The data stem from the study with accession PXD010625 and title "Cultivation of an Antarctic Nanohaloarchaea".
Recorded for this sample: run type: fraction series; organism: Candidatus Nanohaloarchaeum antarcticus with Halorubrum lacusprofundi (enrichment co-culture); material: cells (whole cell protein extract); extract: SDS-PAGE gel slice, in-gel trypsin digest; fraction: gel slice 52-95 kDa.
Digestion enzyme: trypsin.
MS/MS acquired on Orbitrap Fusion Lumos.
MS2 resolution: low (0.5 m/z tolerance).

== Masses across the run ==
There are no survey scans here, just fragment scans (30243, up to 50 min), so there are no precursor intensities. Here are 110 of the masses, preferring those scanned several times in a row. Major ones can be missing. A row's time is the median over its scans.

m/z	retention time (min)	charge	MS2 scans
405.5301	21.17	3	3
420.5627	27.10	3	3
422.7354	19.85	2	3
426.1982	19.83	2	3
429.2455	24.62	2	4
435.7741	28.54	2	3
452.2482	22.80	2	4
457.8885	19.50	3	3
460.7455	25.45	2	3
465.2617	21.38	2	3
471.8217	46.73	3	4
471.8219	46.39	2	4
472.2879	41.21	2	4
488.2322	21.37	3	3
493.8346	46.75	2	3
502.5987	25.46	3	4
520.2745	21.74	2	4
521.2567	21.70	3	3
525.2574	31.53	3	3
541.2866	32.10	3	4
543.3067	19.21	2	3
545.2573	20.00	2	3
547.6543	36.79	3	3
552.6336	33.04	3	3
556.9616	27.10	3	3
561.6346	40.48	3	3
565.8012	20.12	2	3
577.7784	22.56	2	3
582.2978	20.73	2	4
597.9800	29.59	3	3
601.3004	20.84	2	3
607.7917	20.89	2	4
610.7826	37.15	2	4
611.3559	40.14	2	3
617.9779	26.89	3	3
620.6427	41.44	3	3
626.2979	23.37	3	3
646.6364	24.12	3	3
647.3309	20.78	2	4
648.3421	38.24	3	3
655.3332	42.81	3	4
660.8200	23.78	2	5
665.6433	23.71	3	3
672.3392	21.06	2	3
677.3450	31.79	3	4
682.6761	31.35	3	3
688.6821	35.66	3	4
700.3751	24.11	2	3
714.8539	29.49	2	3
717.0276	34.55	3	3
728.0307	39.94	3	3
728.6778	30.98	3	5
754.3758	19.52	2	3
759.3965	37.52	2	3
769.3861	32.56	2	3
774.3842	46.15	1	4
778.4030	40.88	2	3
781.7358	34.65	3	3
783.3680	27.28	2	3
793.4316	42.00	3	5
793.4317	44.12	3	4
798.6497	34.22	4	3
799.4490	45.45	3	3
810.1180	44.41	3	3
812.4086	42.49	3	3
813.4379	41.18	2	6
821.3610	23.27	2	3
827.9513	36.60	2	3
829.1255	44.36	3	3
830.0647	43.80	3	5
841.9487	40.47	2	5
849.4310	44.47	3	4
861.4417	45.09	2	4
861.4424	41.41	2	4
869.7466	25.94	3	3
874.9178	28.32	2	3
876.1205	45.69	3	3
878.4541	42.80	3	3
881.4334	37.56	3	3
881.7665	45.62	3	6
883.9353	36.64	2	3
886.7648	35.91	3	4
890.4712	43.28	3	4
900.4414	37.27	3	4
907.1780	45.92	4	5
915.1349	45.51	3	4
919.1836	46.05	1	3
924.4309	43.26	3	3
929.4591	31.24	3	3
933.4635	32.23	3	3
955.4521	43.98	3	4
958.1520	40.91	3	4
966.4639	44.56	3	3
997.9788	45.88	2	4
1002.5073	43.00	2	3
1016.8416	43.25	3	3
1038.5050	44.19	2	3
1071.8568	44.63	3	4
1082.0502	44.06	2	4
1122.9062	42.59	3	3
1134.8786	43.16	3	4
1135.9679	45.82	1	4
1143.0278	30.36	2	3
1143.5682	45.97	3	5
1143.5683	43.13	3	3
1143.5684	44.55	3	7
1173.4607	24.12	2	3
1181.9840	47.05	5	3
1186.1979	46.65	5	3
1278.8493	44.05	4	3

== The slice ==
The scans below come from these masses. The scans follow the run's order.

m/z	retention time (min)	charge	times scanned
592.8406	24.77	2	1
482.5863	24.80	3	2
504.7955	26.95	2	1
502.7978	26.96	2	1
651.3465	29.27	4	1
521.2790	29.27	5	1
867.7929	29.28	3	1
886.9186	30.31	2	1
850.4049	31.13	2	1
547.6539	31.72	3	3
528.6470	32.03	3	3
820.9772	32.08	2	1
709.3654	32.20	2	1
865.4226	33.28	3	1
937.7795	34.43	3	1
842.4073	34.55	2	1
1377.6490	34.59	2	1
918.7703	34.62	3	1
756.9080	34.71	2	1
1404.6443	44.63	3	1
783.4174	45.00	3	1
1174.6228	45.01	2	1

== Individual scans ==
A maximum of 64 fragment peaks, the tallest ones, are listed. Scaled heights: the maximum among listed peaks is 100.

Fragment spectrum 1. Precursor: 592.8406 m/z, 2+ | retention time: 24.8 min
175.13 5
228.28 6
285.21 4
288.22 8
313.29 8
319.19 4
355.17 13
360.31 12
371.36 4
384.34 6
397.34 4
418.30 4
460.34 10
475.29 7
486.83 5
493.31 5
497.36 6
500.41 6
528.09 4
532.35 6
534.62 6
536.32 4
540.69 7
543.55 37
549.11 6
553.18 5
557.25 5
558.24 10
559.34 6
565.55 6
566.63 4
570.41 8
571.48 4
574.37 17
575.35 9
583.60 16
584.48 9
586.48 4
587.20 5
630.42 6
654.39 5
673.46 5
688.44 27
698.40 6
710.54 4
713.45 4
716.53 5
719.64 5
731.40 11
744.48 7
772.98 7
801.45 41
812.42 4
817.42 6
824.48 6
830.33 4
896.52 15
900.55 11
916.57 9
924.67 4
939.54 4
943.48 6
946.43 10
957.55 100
Annotated peaks: 175.13 is y1, 360.31 is y4, 475.29 is y5, 574.37 is y6, 688.44 is y7, 801.45 is y8, 900.55 is y9, 957.55 is y10, 543.55 is y11^2+, 228.28 is b2, 384.34 is b4, 497.36 is b5, 710.54 is b7, 939.54 is y10-18
Best candidate: VKGVINVDGAGR (firm)

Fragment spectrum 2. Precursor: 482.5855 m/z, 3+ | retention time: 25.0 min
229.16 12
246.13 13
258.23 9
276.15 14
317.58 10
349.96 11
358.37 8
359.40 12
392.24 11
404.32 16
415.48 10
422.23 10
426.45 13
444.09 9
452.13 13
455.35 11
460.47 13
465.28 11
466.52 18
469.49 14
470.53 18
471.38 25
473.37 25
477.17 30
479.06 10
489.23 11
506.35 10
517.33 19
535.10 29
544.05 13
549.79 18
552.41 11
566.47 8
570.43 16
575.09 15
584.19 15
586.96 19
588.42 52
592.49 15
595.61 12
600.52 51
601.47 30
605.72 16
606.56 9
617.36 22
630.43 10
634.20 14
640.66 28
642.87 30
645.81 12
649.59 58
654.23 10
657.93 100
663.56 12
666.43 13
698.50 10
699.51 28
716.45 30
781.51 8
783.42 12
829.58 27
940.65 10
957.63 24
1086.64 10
Annotated peaks: 276.15 is y2, 404.32 is y3, 517.33 is y4, 588.42 is y5, 716.45 is y6, 829.58 is y7, 415.48 is y7^2+, 957.63 is y8, 1086.64 is y9, 544.05 is y9^2+, 657.93 is y11^2+, 246.13 is b2, 489.23 is b4, 617.36 is b5, 465.28 is b8^2+, 258.23 is y2-18, 570.43 is y5-18
Best candidate: MNNEQLQALKEK (firm)

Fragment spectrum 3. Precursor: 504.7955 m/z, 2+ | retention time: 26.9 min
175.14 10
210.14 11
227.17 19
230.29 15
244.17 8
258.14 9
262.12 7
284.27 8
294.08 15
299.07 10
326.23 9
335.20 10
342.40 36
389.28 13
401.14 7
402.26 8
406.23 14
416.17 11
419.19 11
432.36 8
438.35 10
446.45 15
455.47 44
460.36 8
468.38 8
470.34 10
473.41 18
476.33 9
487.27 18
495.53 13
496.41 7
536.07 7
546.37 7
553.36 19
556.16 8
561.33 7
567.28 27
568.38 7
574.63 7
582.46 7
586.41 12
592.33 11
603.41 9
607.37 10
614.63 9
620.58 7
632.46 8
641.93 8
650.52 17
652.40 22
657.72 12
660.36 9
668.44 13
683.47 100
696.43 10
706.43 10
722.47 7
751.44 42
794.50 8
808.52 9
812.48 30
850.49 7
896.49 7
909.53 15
Annotated peaks: 175.14 is y1, 402.26 is y3, 473.41 is y4, 586.41 is y5, 683.47 is y6, 342.40 is y6^2+, 812.48 is y7, 909.53 is y8, 455.47 is y8^2+, 326.23 is b3, 607.37 is b6, 706.43 is b7, 794.50 is y7-18
Best candidate: VPEPIAVQR (firm)

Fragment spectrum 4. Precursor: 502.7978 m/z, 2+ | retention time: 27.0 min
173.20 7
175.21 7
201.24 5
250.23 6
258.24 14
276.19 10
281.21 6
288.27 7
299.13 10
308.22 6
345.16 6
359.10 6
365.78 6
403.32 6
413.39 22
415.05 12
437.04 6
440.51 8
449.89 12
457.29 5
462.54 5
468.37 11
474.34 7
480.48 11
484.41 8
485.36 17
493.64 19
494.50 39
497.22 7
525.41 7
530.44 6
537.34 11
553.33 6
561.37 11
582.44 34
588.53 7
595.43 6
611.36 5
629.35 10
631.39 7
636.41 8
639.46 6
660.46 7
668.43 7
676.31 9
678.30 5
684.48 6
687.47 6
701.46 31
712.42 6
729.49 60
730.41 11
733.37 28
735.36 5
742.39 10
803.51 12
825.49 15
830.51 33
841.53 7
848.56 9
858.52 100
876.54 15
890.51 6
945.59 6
Annotated peaks: 276.19 is y2, 480.48 is y4, 537.34 is y5, 636.41 is y6, 735.36 is y7, 848.56 is y8, 468.37 is b4, 525.41 is b5, 582.44 is b6, 729.49 is b7, 858.52 is b8, 258.24 is y2-18, 712.42 is b7-17, 841.53 is b8-17, 701.46 is a7, 830.51 is a8 or y8-18, 493.64 is p-18^2+, 730.41 is b7 iso1
Best candidate: RLVVGGFEK (firm)

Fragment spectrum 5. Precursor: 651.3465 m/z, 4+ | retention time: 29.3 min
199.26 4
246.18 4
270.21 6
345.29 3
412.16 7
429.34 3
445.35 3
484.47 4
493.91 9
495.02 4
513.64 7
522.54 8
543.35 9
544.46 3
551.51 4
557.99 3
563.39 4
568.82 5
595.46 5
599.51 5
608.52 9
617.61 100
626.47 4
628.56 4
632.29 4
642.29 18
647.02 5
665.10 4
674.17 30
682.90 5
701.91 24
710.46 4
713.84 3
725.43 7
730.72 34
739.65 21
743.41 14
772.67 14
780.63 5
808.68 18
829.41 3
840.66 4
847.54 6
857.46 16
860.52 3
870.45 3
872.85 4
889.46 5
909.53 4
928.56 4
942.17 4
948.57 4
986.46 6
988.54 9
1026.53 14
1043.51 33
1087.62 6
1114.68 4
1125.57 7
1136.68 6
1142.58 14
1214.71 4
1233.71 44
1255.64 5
Annotated peaks: 246.18 is y2, 345.29 is y3, 595.46 is y5, 710.46 is y6, 847.54 is y7, 948.57 is y8, 1136.68 is y10, 568.82 is y10^2+, 1233.71 is y11, 617.61 is y11^2+, 674.17 is y12^2+, 730.72 is y13^2+, 808.68 is y15^2+, 1087.62 is y20^2+, 543.35 is b5, 642.29 is b6, 743.41 is b7, 857.46 is b8, 429.34 is b8^2+, 986.46 is b9, 493.91 is b9^2+, 1043.51 is b10, 522.54 is b10^2+, 1142.58 is b11, 1255.64 is b12, 628.56 is b12^2+, 1026.53 is b10-17, 1125.57 is b11-17, 544.46 is b5 iso1
Best candidate: VDRGDVTNEGVLLPSTTHDHLVVK via the M+1 peak (firm)

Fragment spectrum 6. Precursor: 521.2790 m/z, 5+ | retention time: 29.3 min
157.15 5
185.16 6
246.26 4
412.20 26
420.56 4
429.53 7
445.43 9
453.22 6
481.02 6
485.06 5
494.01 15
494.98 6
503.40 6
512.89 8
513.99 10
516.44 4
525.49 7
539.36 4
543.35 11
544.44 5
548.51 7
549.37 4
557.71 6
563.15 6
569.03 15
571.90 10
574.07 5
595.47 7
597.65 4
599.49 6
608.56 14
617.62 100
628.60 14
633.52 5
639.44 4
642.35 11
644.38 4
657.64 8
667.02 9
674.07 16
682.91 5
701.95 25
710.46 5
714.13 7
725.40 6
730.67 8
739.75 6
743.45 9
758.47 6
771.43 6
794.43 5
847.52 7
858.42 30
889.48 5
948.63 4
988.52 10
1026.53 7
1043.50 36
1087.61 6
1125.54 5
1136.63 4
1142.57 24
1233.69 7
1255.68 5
Annotated peaks: 246.26 is y2, 595.47 is y5, 710.46 is y6, 847.52 is y7, 948.63 is y8, 1136.63 is y10, 569.03 is y10^2+, 1233.69 is y11, 617.62 is y11^2+, 674.07 is y12^2+, 730.67 is y13^2+, 1087.61 is y20^2+, 543.35 is b5, 642.35 is b6, 743.45 is b7, 494.01 is b9^2+, 1043.50 is b10, 1142.57 is b11, 571.90 is b11^2+, 1255.68 is b12, 628.60 is b12^2+, 1026.53 is b10-17, 1125.54 is b11-17
Best candidate: VDRGDVTNEGVLLPSTTHDHLVVK via the M+1 peak (firm)

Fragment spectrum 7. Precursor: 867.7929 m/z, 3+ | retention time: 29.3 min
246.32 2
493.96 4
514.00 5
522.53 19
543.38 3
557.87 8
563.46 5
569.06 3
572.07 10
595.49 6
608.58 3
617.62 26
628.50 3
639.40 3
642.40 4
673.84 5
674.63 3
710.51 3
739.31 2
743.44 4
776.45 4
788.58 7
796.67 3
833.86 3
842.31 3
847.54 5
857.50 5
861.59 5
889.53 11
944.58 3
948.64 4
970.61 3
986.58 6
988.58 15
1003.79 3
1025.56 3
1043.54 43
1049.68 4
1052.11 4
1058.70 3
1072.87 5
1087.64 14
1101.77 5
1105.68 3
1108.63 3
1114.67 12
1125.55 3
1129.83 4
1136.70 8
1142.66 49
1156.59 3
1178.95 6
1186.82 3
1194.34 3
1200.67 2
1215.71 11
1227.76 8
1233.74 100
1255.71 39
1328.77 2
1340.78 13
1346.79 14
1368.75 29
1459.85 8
Annotated peaks: 246.32 is y2, 595.49 is y5, 710.51 is y6, 847.54 is y7, 948.64 is y8, 1049.68 is y9, 1136.70 is y10, 569.06 is y10^2+, 1233.74 is y11, 617.62 is y11^2+, 1346.79 is y12, 1459.85 is y13, 1087.64 is y20^2+, 1194.34 is y22^2+, 543.38 is b5, 642.40 is b6, 743.44 is b7, 857.50 is b8, 986.58 is b9, 493.96 is b9^2+, 1043.54 is b10, 522.53 is b10^2+, 1142.66 is b11, 572.07 is b11^2+, 1255.71 is b12, 628.50 is b12^2+, 1368.75 is b13, 1215.71 is y11-18, 1328.77 is y12-18, 1025.56 is b10-18, 1125.55 is b11-17, 1114.67 is a11, 1340.78 is a13
Best candidate: VDRGDVTNEGVLLPSTTHDHLVVK (firm)

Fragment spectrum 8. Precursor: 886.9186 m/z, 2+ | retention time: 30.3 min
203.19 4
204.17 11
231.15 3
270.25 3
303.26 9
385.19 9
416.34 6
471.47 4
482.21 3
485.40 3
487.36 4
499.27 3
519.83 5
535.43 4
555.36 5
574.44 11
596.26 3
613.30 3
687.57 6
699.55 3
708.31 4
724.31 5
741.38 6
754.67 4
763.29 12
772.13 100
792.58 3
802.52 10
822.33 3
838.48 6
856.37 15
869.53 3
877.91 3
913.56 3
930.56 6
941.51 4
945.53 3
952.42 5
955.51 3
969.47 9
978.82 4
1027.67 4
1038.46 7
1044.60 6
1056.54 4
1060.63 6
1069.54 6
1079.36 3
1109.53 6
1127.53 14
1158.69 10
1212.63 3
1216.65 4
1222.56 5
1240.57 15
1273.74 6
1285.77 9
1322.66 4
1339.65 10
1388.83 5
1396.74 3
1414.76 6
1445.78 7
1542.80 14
Annotated peaks: 204.17 is y2, 303.26 is y3, 416.34 is y4, 487.36 is y5, 574.44 is y6, 687.57 is y7, 802.52 is y8, 930.56 is y9, 1044.60 is y10, 1158.69 is y11, 1273.74 is y12, 1388.83 is y13, 1445.78 is y14, 1542.80 is y15, 772.13 is y15^2+, 231.15 is b2, 385.19 is b4, 913.56 is y9-17, 1027.67 is y10-17, 482.21 is b5-18, 1069.54 is b10-17, 1339.65 is b13-18, 203.19 is a2
Best candidate: TEPGDDNNQDISALVGK (firm)

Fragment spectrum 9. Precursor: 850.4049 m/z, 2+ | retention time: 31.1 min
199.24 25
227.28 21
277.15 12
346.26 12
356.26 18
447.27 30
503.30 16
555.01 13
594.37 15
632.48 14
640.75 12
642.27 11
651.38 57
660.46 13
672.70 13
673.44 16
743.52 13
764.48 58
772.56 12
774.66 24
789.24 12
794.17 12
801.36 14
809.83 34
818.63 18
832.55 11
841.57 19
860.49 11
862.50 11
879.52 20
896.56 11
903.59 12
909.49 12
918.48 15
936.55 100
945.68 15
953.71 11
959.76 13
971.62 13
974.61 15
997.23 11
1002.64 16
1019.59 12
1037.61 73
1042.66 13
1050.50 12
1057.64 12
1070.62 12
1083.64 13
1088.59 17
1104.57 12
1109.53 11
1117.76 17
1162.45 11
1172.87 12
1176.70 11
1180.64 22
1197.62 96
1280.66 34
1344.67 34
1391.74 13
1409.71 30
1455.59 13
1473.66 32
Annotated peaks: 346.26 is y3, 447.27 is y4, 594.37 is y5, 651.38 is y6, 764.48 is y7, 879.52 is y8, 936.55 is y9, 1037.61 is y10, 1197.62 is y11, 1344.67 is y12, 1473.66 is y13, 794.17 is y14^2+, 227.28 is b2, 356.26 is b3, 503.30 is b4, 862.50 is y8-17, 1019.59 is y10-18, 1088.59 is b10-18, 199.24 is a2, 918.48 is y9-18 or b8-18, 841.57 is p-18^2+
Best candidate: ILEM[Oxidation]C[Carbamidomethyl]TGDLGFTQAK (firm)

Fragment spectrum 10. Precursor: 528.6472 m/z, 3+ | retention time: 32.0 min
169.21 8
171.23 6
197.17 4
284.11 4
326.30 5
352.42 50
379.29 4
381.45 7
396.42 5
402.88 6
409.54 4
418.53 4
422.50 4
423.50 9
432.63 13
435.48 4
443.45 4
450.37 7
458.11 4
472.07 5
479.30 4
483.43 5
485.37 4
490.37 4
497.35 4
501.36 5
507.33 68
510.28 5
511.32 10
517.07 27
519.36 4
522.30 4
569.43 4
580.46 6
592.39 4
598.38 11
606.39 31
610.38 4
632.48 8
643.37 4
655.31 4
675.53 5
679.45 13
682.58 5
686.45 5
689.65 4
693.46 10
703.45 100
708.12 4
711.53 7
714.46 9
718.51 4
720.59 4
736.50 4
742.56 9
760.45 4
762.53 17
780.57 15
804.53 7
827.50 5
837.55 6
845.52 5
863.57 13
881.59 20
Annotated peaks: 379.29 is y3, 450.37 is y4, 507.33 is y5, 606.39 is y6, 703.45 is y7, 352.42 is y7^2+, 804.53 is y8, 402.88 is y8^2+, 171.23 is b2, 679.45 is b7, 780.57 is b8, 881.59 is b9, 686.45 is y7-17, 762.53 is b8-18, 863.57 is b9-18, 432.63 is b9-18^2+ or b9-17^2+
Best candidate: VAIKGPLTTPVGAGFR (firm)

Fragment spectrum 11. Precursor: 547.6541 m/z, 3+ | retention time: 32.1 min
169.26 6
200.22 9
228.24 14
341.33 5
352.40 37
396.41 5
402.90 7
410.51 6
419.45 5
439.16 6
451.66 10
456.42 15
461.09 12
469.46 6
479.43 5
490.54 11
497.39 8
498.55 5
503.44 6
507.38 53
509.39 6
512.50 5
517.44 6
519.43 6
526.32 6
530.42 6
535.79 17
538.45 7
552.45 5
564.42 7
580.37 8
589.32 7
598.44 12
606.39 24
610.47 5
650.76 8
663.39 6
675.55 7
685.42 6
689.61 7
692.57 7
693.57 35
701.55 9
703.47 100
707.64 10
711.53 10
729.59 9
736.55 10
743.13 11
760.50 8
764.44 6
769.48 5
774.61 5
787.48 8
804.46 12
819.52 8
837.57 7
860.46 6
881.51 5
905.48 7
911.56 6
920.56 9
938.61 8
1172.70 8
Against scan 10, this peptide measures about 57.02 Da heavier. Shared peaks include that scan's y5, y6, y7, y7^2+, y8 and y8^2+. Moved by the same mass: that scan's b2 to 228.24, b7 to 736.55, b8 to 837.57, b9 to 938.61.
Annotated peaks: 507.38 is y5, 606.39 is y6, 703.47 is y7, 352.40 is y7^2+, 804.46 is y8, 402.90 is y8^2+, 905.48 is y9, 1172.70 is y12, 707.64 is y14^2+, 743.13 is y15^2+, 228.24 is b2, 341.33 is b3, 469.46 is b4, 526.32 is b5, 736.55 is b7, 837.57 is b8, 419.45 is b8^2+, 938.61 is b9, 685.42 is y7-18, 787.48 is y8-17, 920.56 is b9-18, 461.09 is b9-18^2+, 200.22 is a2
Best candidate: [Carbamidomethyl]-VAIKGPLTTPVGAGFR (good)

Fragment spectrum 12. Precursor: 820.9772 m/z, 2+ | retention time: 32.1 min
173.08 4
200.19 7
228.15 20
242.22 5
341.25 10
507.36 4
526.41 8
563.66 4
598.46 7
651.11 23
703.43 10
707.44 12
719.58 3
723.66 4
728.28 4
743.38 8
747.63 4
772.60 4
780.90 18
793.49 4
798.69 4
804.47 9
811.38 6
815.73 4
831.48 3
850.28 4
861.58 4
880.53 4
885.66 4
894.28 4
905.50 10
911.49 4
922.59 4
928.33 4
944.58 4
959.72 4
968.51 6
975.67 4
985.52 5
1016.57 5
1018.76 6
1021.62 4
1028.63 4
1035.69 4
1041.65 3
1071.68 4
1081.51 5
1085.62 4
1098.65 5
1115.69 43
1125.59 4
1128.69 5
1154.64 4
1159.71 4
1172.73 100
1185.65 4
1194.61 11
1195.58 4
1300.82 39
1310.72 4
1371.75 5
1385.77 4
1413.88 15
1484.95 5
Same neutral mass as scan 11, at another charge and at about the same time. Recurring here: scan 11's b3, b5, y5, y7, y8, y9, y12 and y14^2+.
Annotated peaks: 507.36 is y5, 703.43 is y7, 804.47 is y8, 905.50 is y9, 1115.69 is y11, 1172.73 is y12, 1300.82 is y13, 651.11 is y13^2+, 1413.88 is y14, 707.44 is y14^2+, 1484.95 is y15, 228.15 is b2, 341.25 is b3, 526.41 is b5, 1035.69 is b10, 1098.65 is y11-17, 1154.64 is y12-18, 719.58 is b7-17, 200.19 is a2
Best candidate: [Carbamidomethyl]-VAIKGPLTTPVGAGFR (good)

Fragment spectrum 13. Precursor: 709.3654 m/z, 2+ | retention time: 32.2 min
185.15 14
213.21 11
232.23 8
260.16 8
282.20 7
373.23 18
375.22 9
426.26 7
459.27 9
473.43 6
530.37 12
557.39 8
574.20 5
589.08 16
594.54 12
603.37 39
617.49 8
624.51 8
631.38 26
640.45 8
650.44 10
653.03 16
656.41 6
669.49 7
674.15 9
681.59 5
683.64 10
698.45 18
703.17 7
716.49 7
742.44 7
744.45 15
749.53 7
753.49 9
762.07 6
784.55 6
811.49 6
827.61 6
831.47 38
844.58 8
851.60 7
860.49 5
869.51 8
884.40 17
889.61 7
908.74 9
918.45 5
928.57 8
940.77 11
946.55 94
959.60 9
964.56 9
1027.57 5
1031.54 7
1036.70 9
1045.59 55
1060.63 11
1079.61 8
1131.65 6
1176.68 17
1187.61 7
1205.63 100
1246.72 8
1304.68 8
Annotated peaks: 459.27 is y3, 530.37 is y4, 631.38 is y5, 744.45 is y6, 831.47 is y7, 946.55 is y8, 1045.59 is y9, 1205.63 is y10, 603.37 is y10^2+, 1304.68 is y11, 653.03 is y11^2+, 213.21 is b2, 373.23 is b3, 959.60 is b9, 928.57 is y8-18, 1027.57 is y9-18, 1187.61 is y10-18, 594.54 is y10-18^2+, 656.41 is b6-18, 185.15 is a2, 860.49 is a8
Best candidate: IVC[Carbamidomethyl]VDSLTAHFR (firm)

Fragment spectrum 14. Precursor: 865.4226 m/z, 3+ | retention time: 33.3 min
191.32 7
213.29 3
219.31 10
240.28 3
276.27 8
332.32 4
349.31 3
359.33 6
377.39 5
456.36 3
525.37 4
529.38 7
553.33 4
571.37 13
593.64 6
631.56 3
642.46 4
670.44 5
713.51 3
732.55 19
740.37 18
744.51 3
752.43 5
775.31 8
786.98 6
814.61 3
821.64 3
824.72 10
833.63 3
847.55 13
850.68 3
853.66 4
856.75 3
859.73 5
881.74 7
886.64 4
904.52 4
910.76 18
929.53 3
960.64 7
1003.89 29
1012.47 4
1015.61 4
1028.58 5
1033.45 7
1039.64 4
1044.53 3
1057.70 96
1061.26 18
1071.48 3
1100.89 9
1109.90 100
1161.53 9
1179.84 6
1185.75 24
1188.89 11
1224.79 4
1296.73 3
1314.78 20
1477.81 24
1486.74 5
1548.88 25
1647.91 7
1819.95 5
Annotated peaks: 631.56 is y6, 732.55 is y7, 847.55 is y8, 960.64 is y9, 1057.70 is y10, 529.38 is y10^2+, 1185.75 is y11, 593.64 is y11^2+, 1314.78 is y12, 1477.81 is y13, 1548.88 is y14, 1647.91 is y15, 824.72 is y15^2+, 1819.95 is y17, 910.76 is y17^2+, 1003.89 is y18^2+, 1061.26 is y19^2+, 1109.90 is y20^2+, 740.37 is y20^3+, 1188.89 is y22^2+, 219.31 is b2, 377.39 is b4, 1179.84 is y22-18^2+, 359.33 is b4-18, 456.36 is b5-18, 571.37 is b6-18, 929.53 is b9-18, 1028.58 is b10-18, 191.32 is a2, 349.31 is a4
Best candidate: FAGTPDWGDVAYEKPIDTNAAVTR (firm)

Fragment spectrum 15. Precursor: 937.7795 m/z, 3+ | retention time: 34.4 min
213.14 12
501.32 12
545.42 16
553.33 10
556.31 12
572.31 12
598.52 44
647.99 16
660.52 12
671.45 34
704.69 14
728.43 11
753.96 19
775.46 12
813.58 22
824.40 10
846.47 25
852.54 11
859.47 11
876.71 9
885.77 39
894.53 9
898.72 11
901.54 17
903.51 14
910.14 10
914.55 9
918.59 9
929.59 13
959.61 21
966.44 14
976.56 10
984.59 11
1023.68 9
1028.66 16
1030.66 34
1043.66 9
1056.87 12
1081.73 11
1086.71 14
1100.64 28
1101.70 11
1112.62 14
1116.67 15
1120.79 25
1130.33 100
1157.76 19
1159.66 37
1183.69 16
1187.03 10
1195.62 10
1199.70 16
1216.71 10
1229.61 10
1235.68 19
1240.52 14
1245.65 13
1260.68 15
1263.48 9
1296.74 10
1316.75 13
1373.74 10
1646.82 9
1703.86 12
Annotated peaks: 545.42 is y4, 660.52 is y5, 775.46 is y6, 846.47 is y7, 959.61 is y8, 1030.66 is y9, 1216.71 is y10, 1646.82 is y14, 1703.86 is y15, 910.14 is y16^2+, 966.44 is y17^2+, 1081.73 is y19^2+, 1130.33 is y20^2+, 753.96 is y20^3+, 1187.03 is y21^2+, 1263.48 is y23^2+, 885.77 is y24^3+, 553.33 is b6, 1199.70 is y10-17, 852.54 is y15^2+ or a9
Best candidate: VGEGPLPTELDGDADEE[Carbamidomethyl]ALADDIREK (speculative); VGEGPLPTELDGD[Carbamidomethyl]ADEEALADDIREK (speculative); VGEGPLPTELDGDAD[Carbamidomethyl]EEALADDIREK (speculative); VGEGPLPTELDGDADE[Carbamidomethyl]EALADDIREK (speculative)

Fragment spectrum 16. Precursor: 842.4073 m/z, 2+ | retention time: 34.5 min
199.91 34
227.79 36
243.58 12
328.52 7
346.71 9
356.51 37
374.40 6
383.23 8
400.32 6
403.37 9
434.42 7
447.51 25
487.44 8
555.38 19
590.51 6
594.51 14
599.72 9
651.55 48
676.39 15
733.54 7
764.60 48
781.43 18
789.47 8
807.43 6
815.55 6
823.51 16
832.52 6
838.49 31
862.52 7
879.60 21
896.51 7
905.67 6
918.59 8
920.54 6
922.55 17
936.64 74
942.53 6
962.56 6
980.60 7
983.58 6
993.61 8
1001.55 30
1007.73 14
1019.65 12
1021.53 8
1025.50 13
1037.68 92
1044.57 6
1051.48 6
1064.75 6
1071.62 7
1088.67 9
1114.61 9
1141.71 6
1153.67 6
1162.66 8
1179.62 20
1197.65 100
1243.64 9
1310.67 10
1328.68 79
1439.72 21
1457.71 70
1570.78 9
Against scan 9, this peptide measures about 16.00 Da lighter. Recurring here: that scan's y4, y5, y6, y7, y8, y9, y10 and y11. Shifted by that mass: that scan's b4 to 487.44, y12 to 1328.68, y13 to 1457.71.
Annotated peaks: 447.51 is y4, 594.51 is y5, 651.55 is y6, 764.60 is y7, 879.60 is y8, 936.64 is y9, 1037.68 is y10, 1197.65 is y11, 599.72 is y11^2+, 1328.68 is y12, 1457.71 is y13, 1570.78 is y14, 356.51 is b3, 487.44 is b4, 920.54 is b8, 862.52 is y8-17, 918.59 is y9-18, 1019.65 is y10-18, 1179.62 is y11-18, 590.51 is y11-18^2+, 1439.72 is y13-18, 1310.67 is y12-18 or a12
Best candidate: ILEMC[Carbamidomethyl]TGDLGFTQAK (firm)

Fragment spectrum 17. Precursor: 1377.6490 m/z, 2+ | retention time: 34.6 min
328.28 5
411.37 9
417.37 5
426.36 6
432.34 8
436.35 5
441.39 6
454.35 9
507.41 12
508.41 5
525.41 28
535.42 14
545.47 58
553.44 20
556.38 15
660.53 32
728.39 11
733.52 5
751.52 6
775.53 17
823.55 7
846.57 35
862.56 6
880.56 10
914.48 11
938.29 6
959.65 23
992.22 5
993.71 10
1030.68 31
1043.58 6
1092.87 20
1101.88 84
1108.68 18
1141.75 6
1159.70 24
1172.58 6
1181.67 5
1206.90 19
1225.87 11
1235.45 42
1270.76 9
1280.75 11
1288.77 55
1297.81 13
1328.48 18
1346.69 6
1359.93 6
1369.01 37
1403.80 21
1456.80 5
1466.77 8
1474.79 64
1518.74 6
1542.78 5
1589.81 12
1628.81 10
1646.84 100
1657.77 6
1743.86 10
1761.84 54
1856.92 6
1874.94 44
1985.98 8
Annotated peaks: 432.34 is y3, 545.47 is y4, 660.53 is y5, 775.53 is y6, 846.57 is y7, 959.65 is y8, 1030.68 is y9, 1159.70 is y10, 1288.77 is y11, 1403.80 is y12, 1474.79 is y13, 1589.81 is y14, 1646.84 is y15, 1761.84 is y16, 1874.94 is y17, 938.29 is y17^2+, 1101.88 is y20^2+, 1206.90 is y22^2+, 1235.45 is y23^2+, 1328.48 is y25^2+, 553.44 is b6, 751.52 is b8, 880.56 is b9, 993.71 is b10, 1108.68 is b11, 1280.75 is b13, 1466.77 is b15, 1141.75 is y10-18, 1270.76 is y11-18, 1456.80 is y13-18, 1628.81 is y15-18, 1743.86 is y16-18, 1856.92 is y17-18, 1985.98 is y18-18, 1092.87 is y20-18^2+, 535.42 is b6-18, 733.52 is b8-18, 862.56 is b9-18, 525.41 is a6, 1369.01 is p-18^2+
Best candidate: VGEGPLPTELDGDADEEALADDIREK (firm)

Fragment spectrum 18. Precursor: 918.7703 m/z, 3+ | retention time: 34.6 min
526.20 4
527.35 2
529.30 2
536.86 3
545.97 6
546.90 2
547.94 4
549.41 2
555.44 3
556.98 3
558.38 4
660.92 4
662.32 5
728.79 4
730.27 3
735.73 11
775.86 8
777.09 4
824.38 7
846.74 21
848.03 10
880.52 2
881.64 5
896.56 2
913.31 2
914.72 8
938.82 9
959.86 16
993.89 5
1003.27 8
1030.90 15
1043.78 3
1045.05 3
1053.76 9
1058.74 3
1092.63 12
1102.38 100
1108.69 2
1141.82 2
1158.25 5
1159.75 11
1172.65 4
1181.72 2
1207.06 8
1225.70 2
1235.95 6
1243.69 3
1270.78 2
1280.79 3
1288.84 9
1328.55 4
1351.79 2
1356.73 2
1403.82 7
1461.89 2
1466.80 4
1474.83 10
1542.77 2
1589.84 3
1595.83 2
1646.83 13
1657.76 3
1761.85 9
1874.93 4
The same neutral mass as scan 17, at another charge and at about the same time. The peaks in common include scan 17's y12, y13, y14, y15, y16, y17, y22^2+ and y25^2+.
Annotated peaks: 775.86 is y6, 846.74 is y7, 959.86 is y8, 1030.90 is y9, 1159.75 is y10, 1288.84 is y11, 1403.82 is y12, 1474.83 is y13, 1589.84 is y14, 1646.83 is y15, 1761.85 is y16, 881.64 is y16^2+, 1874.93 is y17, 1158.25 is y21^2+, 1207.06 is y22^2+, 1328.55 is y25^2+, 1108.69 is b11, 1280.79 is b13, 1351.79 is b14, 1466.80 is b15, 1595.83 is b16, 1141.82 is y10-18, 1270.78 is y11-18, 1092.63 is y20-18^2+
Best candidate: VGEGPLPTELDGDADEEALADDIREK (firm)

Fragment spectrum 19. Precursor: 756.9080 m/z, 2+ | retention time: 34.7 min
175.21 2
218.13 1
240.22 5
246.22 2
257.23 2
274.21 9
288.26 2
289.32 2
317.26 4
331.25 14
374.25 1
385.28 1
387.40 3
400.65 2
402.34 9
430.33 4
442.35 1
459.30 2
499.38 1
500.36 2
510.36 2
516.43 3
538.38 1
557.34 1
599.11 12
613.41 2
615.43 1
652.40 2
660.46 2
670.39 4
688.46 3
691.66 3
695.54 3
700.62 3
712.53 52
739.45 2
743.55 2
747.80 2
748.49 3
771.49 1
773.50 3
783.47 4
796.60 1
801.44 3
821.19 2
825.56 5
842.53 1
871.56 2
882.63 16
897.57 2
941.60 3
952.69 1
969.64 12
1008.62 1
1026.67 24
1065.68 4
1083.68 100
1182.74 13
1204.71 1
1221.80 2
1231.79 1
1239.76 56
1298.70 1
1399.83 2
Annotated peaks: 175.21 is y1, 288.26 is y2, 387.40 is y3, 516.43 is y4, 615.43 is y5, 712.53 is y6, 825.56 is y7, 882.63 is y8, 969.64 is y9, 1026.67 is y10, 1083.68 is y11, 1182.74 is y12, 1239.76 is y13, 1399.83 is y14, 700.62 is y14^2+, 274.21 is b2, 331.25 is b3, 430.33 is b4, 688.46 is b8, 801.44 is b9, 695.54 is y6-17, 1065.68 is y11-18, 1221.80 is y13-18, 257.23 is b2-17, 670.39 is b8-18, 783.47 is b9-18, 246.22 is a2, 402.34 is a4, 660.46 is a8, 773.50 is a9
Best candidate: LC[Carbamidomethyl]GVGGSGIPVEVLR (good)

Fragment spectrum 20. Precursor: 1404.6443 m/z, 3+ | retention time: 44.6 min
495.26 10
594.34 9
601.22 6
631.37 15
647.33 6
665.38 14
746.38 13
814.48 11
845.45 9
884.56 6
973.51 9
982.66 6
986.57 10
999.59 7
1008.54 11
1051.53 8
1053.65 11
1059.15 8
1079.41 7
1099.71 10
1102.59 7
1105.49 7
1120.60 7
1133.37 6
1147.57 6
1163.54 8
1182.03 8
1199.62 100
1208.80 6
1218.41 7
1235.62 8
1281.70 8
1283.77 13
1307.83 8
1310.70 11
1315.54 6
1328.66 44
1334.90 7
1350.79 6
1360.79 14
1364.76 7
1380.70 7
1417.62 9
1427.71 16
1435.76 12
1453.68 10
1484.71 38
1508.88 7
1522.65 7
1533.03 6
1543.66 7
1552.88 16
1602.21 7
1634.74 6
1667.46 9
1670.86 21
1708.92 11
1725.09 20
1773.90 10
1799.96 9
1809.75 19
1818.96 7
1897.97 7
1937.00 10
Annotated peaks: 631.37 is y5, 746.38 is y6, 845.45 is y7, 973.51 is y8, 1102.59 is y9, 1199.62 is y10, 1328.66 is y11, 1427.71 is y12, 1484.71 is y13, 1670.86 is y14, 1799.96 is y15, 1417.62 is y25^2+, 1453.68 is y26^2+, 1667.46 is y30^2+, 1809.75 is y33^2+, 495.26 is b4, 594.34 is b5, 665.38 is b6, 1008.54 is b9, 1364.76 is b25^2+, 1310.70 is y11-18, 1508.88 is y27-18^2+, 647.33 is b6-18, 1725.09 is y31^2+ or b32-18^2+
Best candidate: DYTDVAVDEVAEALGVHVDAEDVEWGVEPEQVDENNVR (firm)

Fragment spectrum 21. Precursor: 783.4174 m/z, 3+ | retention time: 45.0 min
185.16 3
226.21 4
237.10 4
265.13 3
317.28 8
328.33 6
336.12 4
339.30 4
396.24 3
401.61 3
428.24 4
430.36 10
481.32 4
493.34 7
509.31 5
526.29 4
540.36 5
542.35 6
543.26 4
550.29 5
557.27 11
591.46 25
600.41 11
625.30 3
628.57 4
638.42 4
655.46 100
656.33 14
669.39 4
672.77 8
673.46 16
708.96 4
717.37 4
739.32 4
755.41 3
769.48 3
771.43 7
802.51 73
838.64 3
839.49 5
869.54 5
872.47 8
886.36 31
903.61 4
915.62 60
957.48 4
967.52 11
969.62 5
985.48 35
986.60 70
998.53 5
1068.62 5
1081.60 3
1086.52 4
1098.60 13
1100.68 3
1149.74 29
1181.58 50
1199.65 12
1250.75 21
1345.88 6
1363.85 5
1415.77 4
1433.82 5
Annotated peaks: 317.28 is y3, 430.36 is y4, 655.46 is y6, 328.33 is y6^2+, 802.51 is y7, 915.62 is y8, 986.60 is y9, 1149.74 is y10, 1250.75 is y11, 1363.85 is y12, 185.16 is b2, 428.24 is b4, 557.27 is b5, 771.43 is b7, 886.36 is b8, 985.48 is b9, 1098.60 is b10, 1199.65 is b11, 600.41 is b11^2+, 1433.82 is b13, 717.37 is b13^2+, 969.62 is y9-17, 1345.88 is y12-18, 967.52 is b9-18, 1181.58 is b11-18, 591.46 is b11-18^2+, 1415.77 is b13-18, 957.48 is a9
Best candidate: LADQEVDDVLTYALFPQIGLK (firm)

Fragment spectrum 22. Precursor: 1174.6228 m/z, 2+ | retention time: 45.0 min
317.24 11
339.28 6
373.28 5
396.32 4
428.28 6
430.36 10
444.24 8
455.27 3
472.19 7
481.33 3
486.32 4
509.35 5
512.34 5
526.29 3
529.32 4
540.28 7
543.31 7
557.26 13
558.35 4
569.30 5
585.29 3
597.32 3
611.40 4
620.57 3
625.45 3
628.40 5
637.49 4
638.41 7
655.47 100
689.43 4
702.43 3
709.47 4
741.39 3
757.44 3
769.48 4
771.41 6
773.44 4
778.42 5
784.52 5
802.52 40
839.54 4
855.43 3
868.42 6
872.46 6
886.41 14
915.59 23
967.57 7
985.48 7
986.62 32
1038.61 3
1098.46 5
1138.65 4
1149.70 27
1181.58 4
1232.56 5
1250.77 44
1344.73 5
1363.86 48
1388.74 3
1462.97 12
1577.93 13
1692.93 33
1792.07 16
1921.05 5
Same neutral mass as scan 21, at another charge and at about the same time. Recurring here: that scan's y4, y6, y7, y8, y9, y10, y11 and y12.
Annotated peaks: 317.24 is y3, 430.36 is y4, 655.47 is y6, 802.52 is y7, 915.59 is y8, 986.62 is y9, 1149.70 is y10, 1250.77 is y11, 1363.86 is y12, 1462.97 is y13, 1577.93 is y14, 1692.93 is y15, 1792.07 is y16, 1921.05 is y17, 428.28 is b4, 557.26 is b5, 771.41 is b7, 886.41 is b8, 985.48 is b9, 1098.46 is b10, 637.49 is y6-18, 784.52 is y7-18, 540.28 is b5-17, 868.42 is b8-18, 967.57 is b9-18, 1181.58 is b11-18, 1344.73 is b12-18, 529.32 is a5, 628.40 is a6
Best candidate: LADQEVDDVLTYALFPQIGLK (firm)

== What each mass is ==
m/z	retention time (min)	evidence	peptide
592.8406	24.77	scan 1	VKGVINVDGAGR
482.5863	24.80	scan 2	MNNEQLQALKEK
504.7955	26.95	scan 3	VPEPIAVQR
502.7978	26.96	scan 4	RLVVGGFEK
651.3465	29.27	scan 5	VDRGDVTNEGVLLPSTTHDHLVVK via the M+1 peak
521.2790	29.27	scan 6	VDRGDVTNEGVLLPSTTHDHLVVK via the M+1 peak
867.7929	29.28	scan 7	VDRGDVTNEGVLLPSTTHDHLVVK
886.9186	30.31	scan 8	TEPGDDNNQDISALVGK
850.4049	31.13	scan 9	ILEM[Oxidation]C[Carbamidomethyl]TGDLGFTQAK
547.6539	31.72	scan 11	[Carbamidomethyl]-VAIKGPLTTPVGAGFR
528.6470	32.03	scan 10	VAIKGPLTTPVGAGFR
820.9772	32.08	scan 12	[Carbamidomethyl]-VAIKGPLTTPVGAGFR
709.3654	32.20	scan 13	IVC[Carbamidomethyl]VDSLTAHFR
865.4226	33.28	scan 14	FAGTPDWGDVAYEKPIDTNAAVTR
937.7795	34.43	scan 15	VGEGPLPTELDGDADEE[Carbamidomethyl]ALADDIREK (only a guess)
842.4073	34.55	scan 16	ILEMC[Carbamidomethyl]TGDLGFTQAK
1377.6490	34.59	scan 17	VGEGPLPTELDGDADEEALADDIREK
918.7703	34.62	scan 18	VGEGPLPTELDGDADEEALADDIREK
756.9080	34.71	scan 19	LC[Carbamidomethyl]GVGGSGIPVEVLR
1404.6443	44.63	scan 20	DYTDVAVDEVAEALGVHVDAEDVEWGVEPEQVDENNVR
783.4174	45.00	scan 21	LADQEVDDVLTYALFPQIGLK
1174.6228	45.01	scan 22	LADQEVDDVLTYALFPQIGLK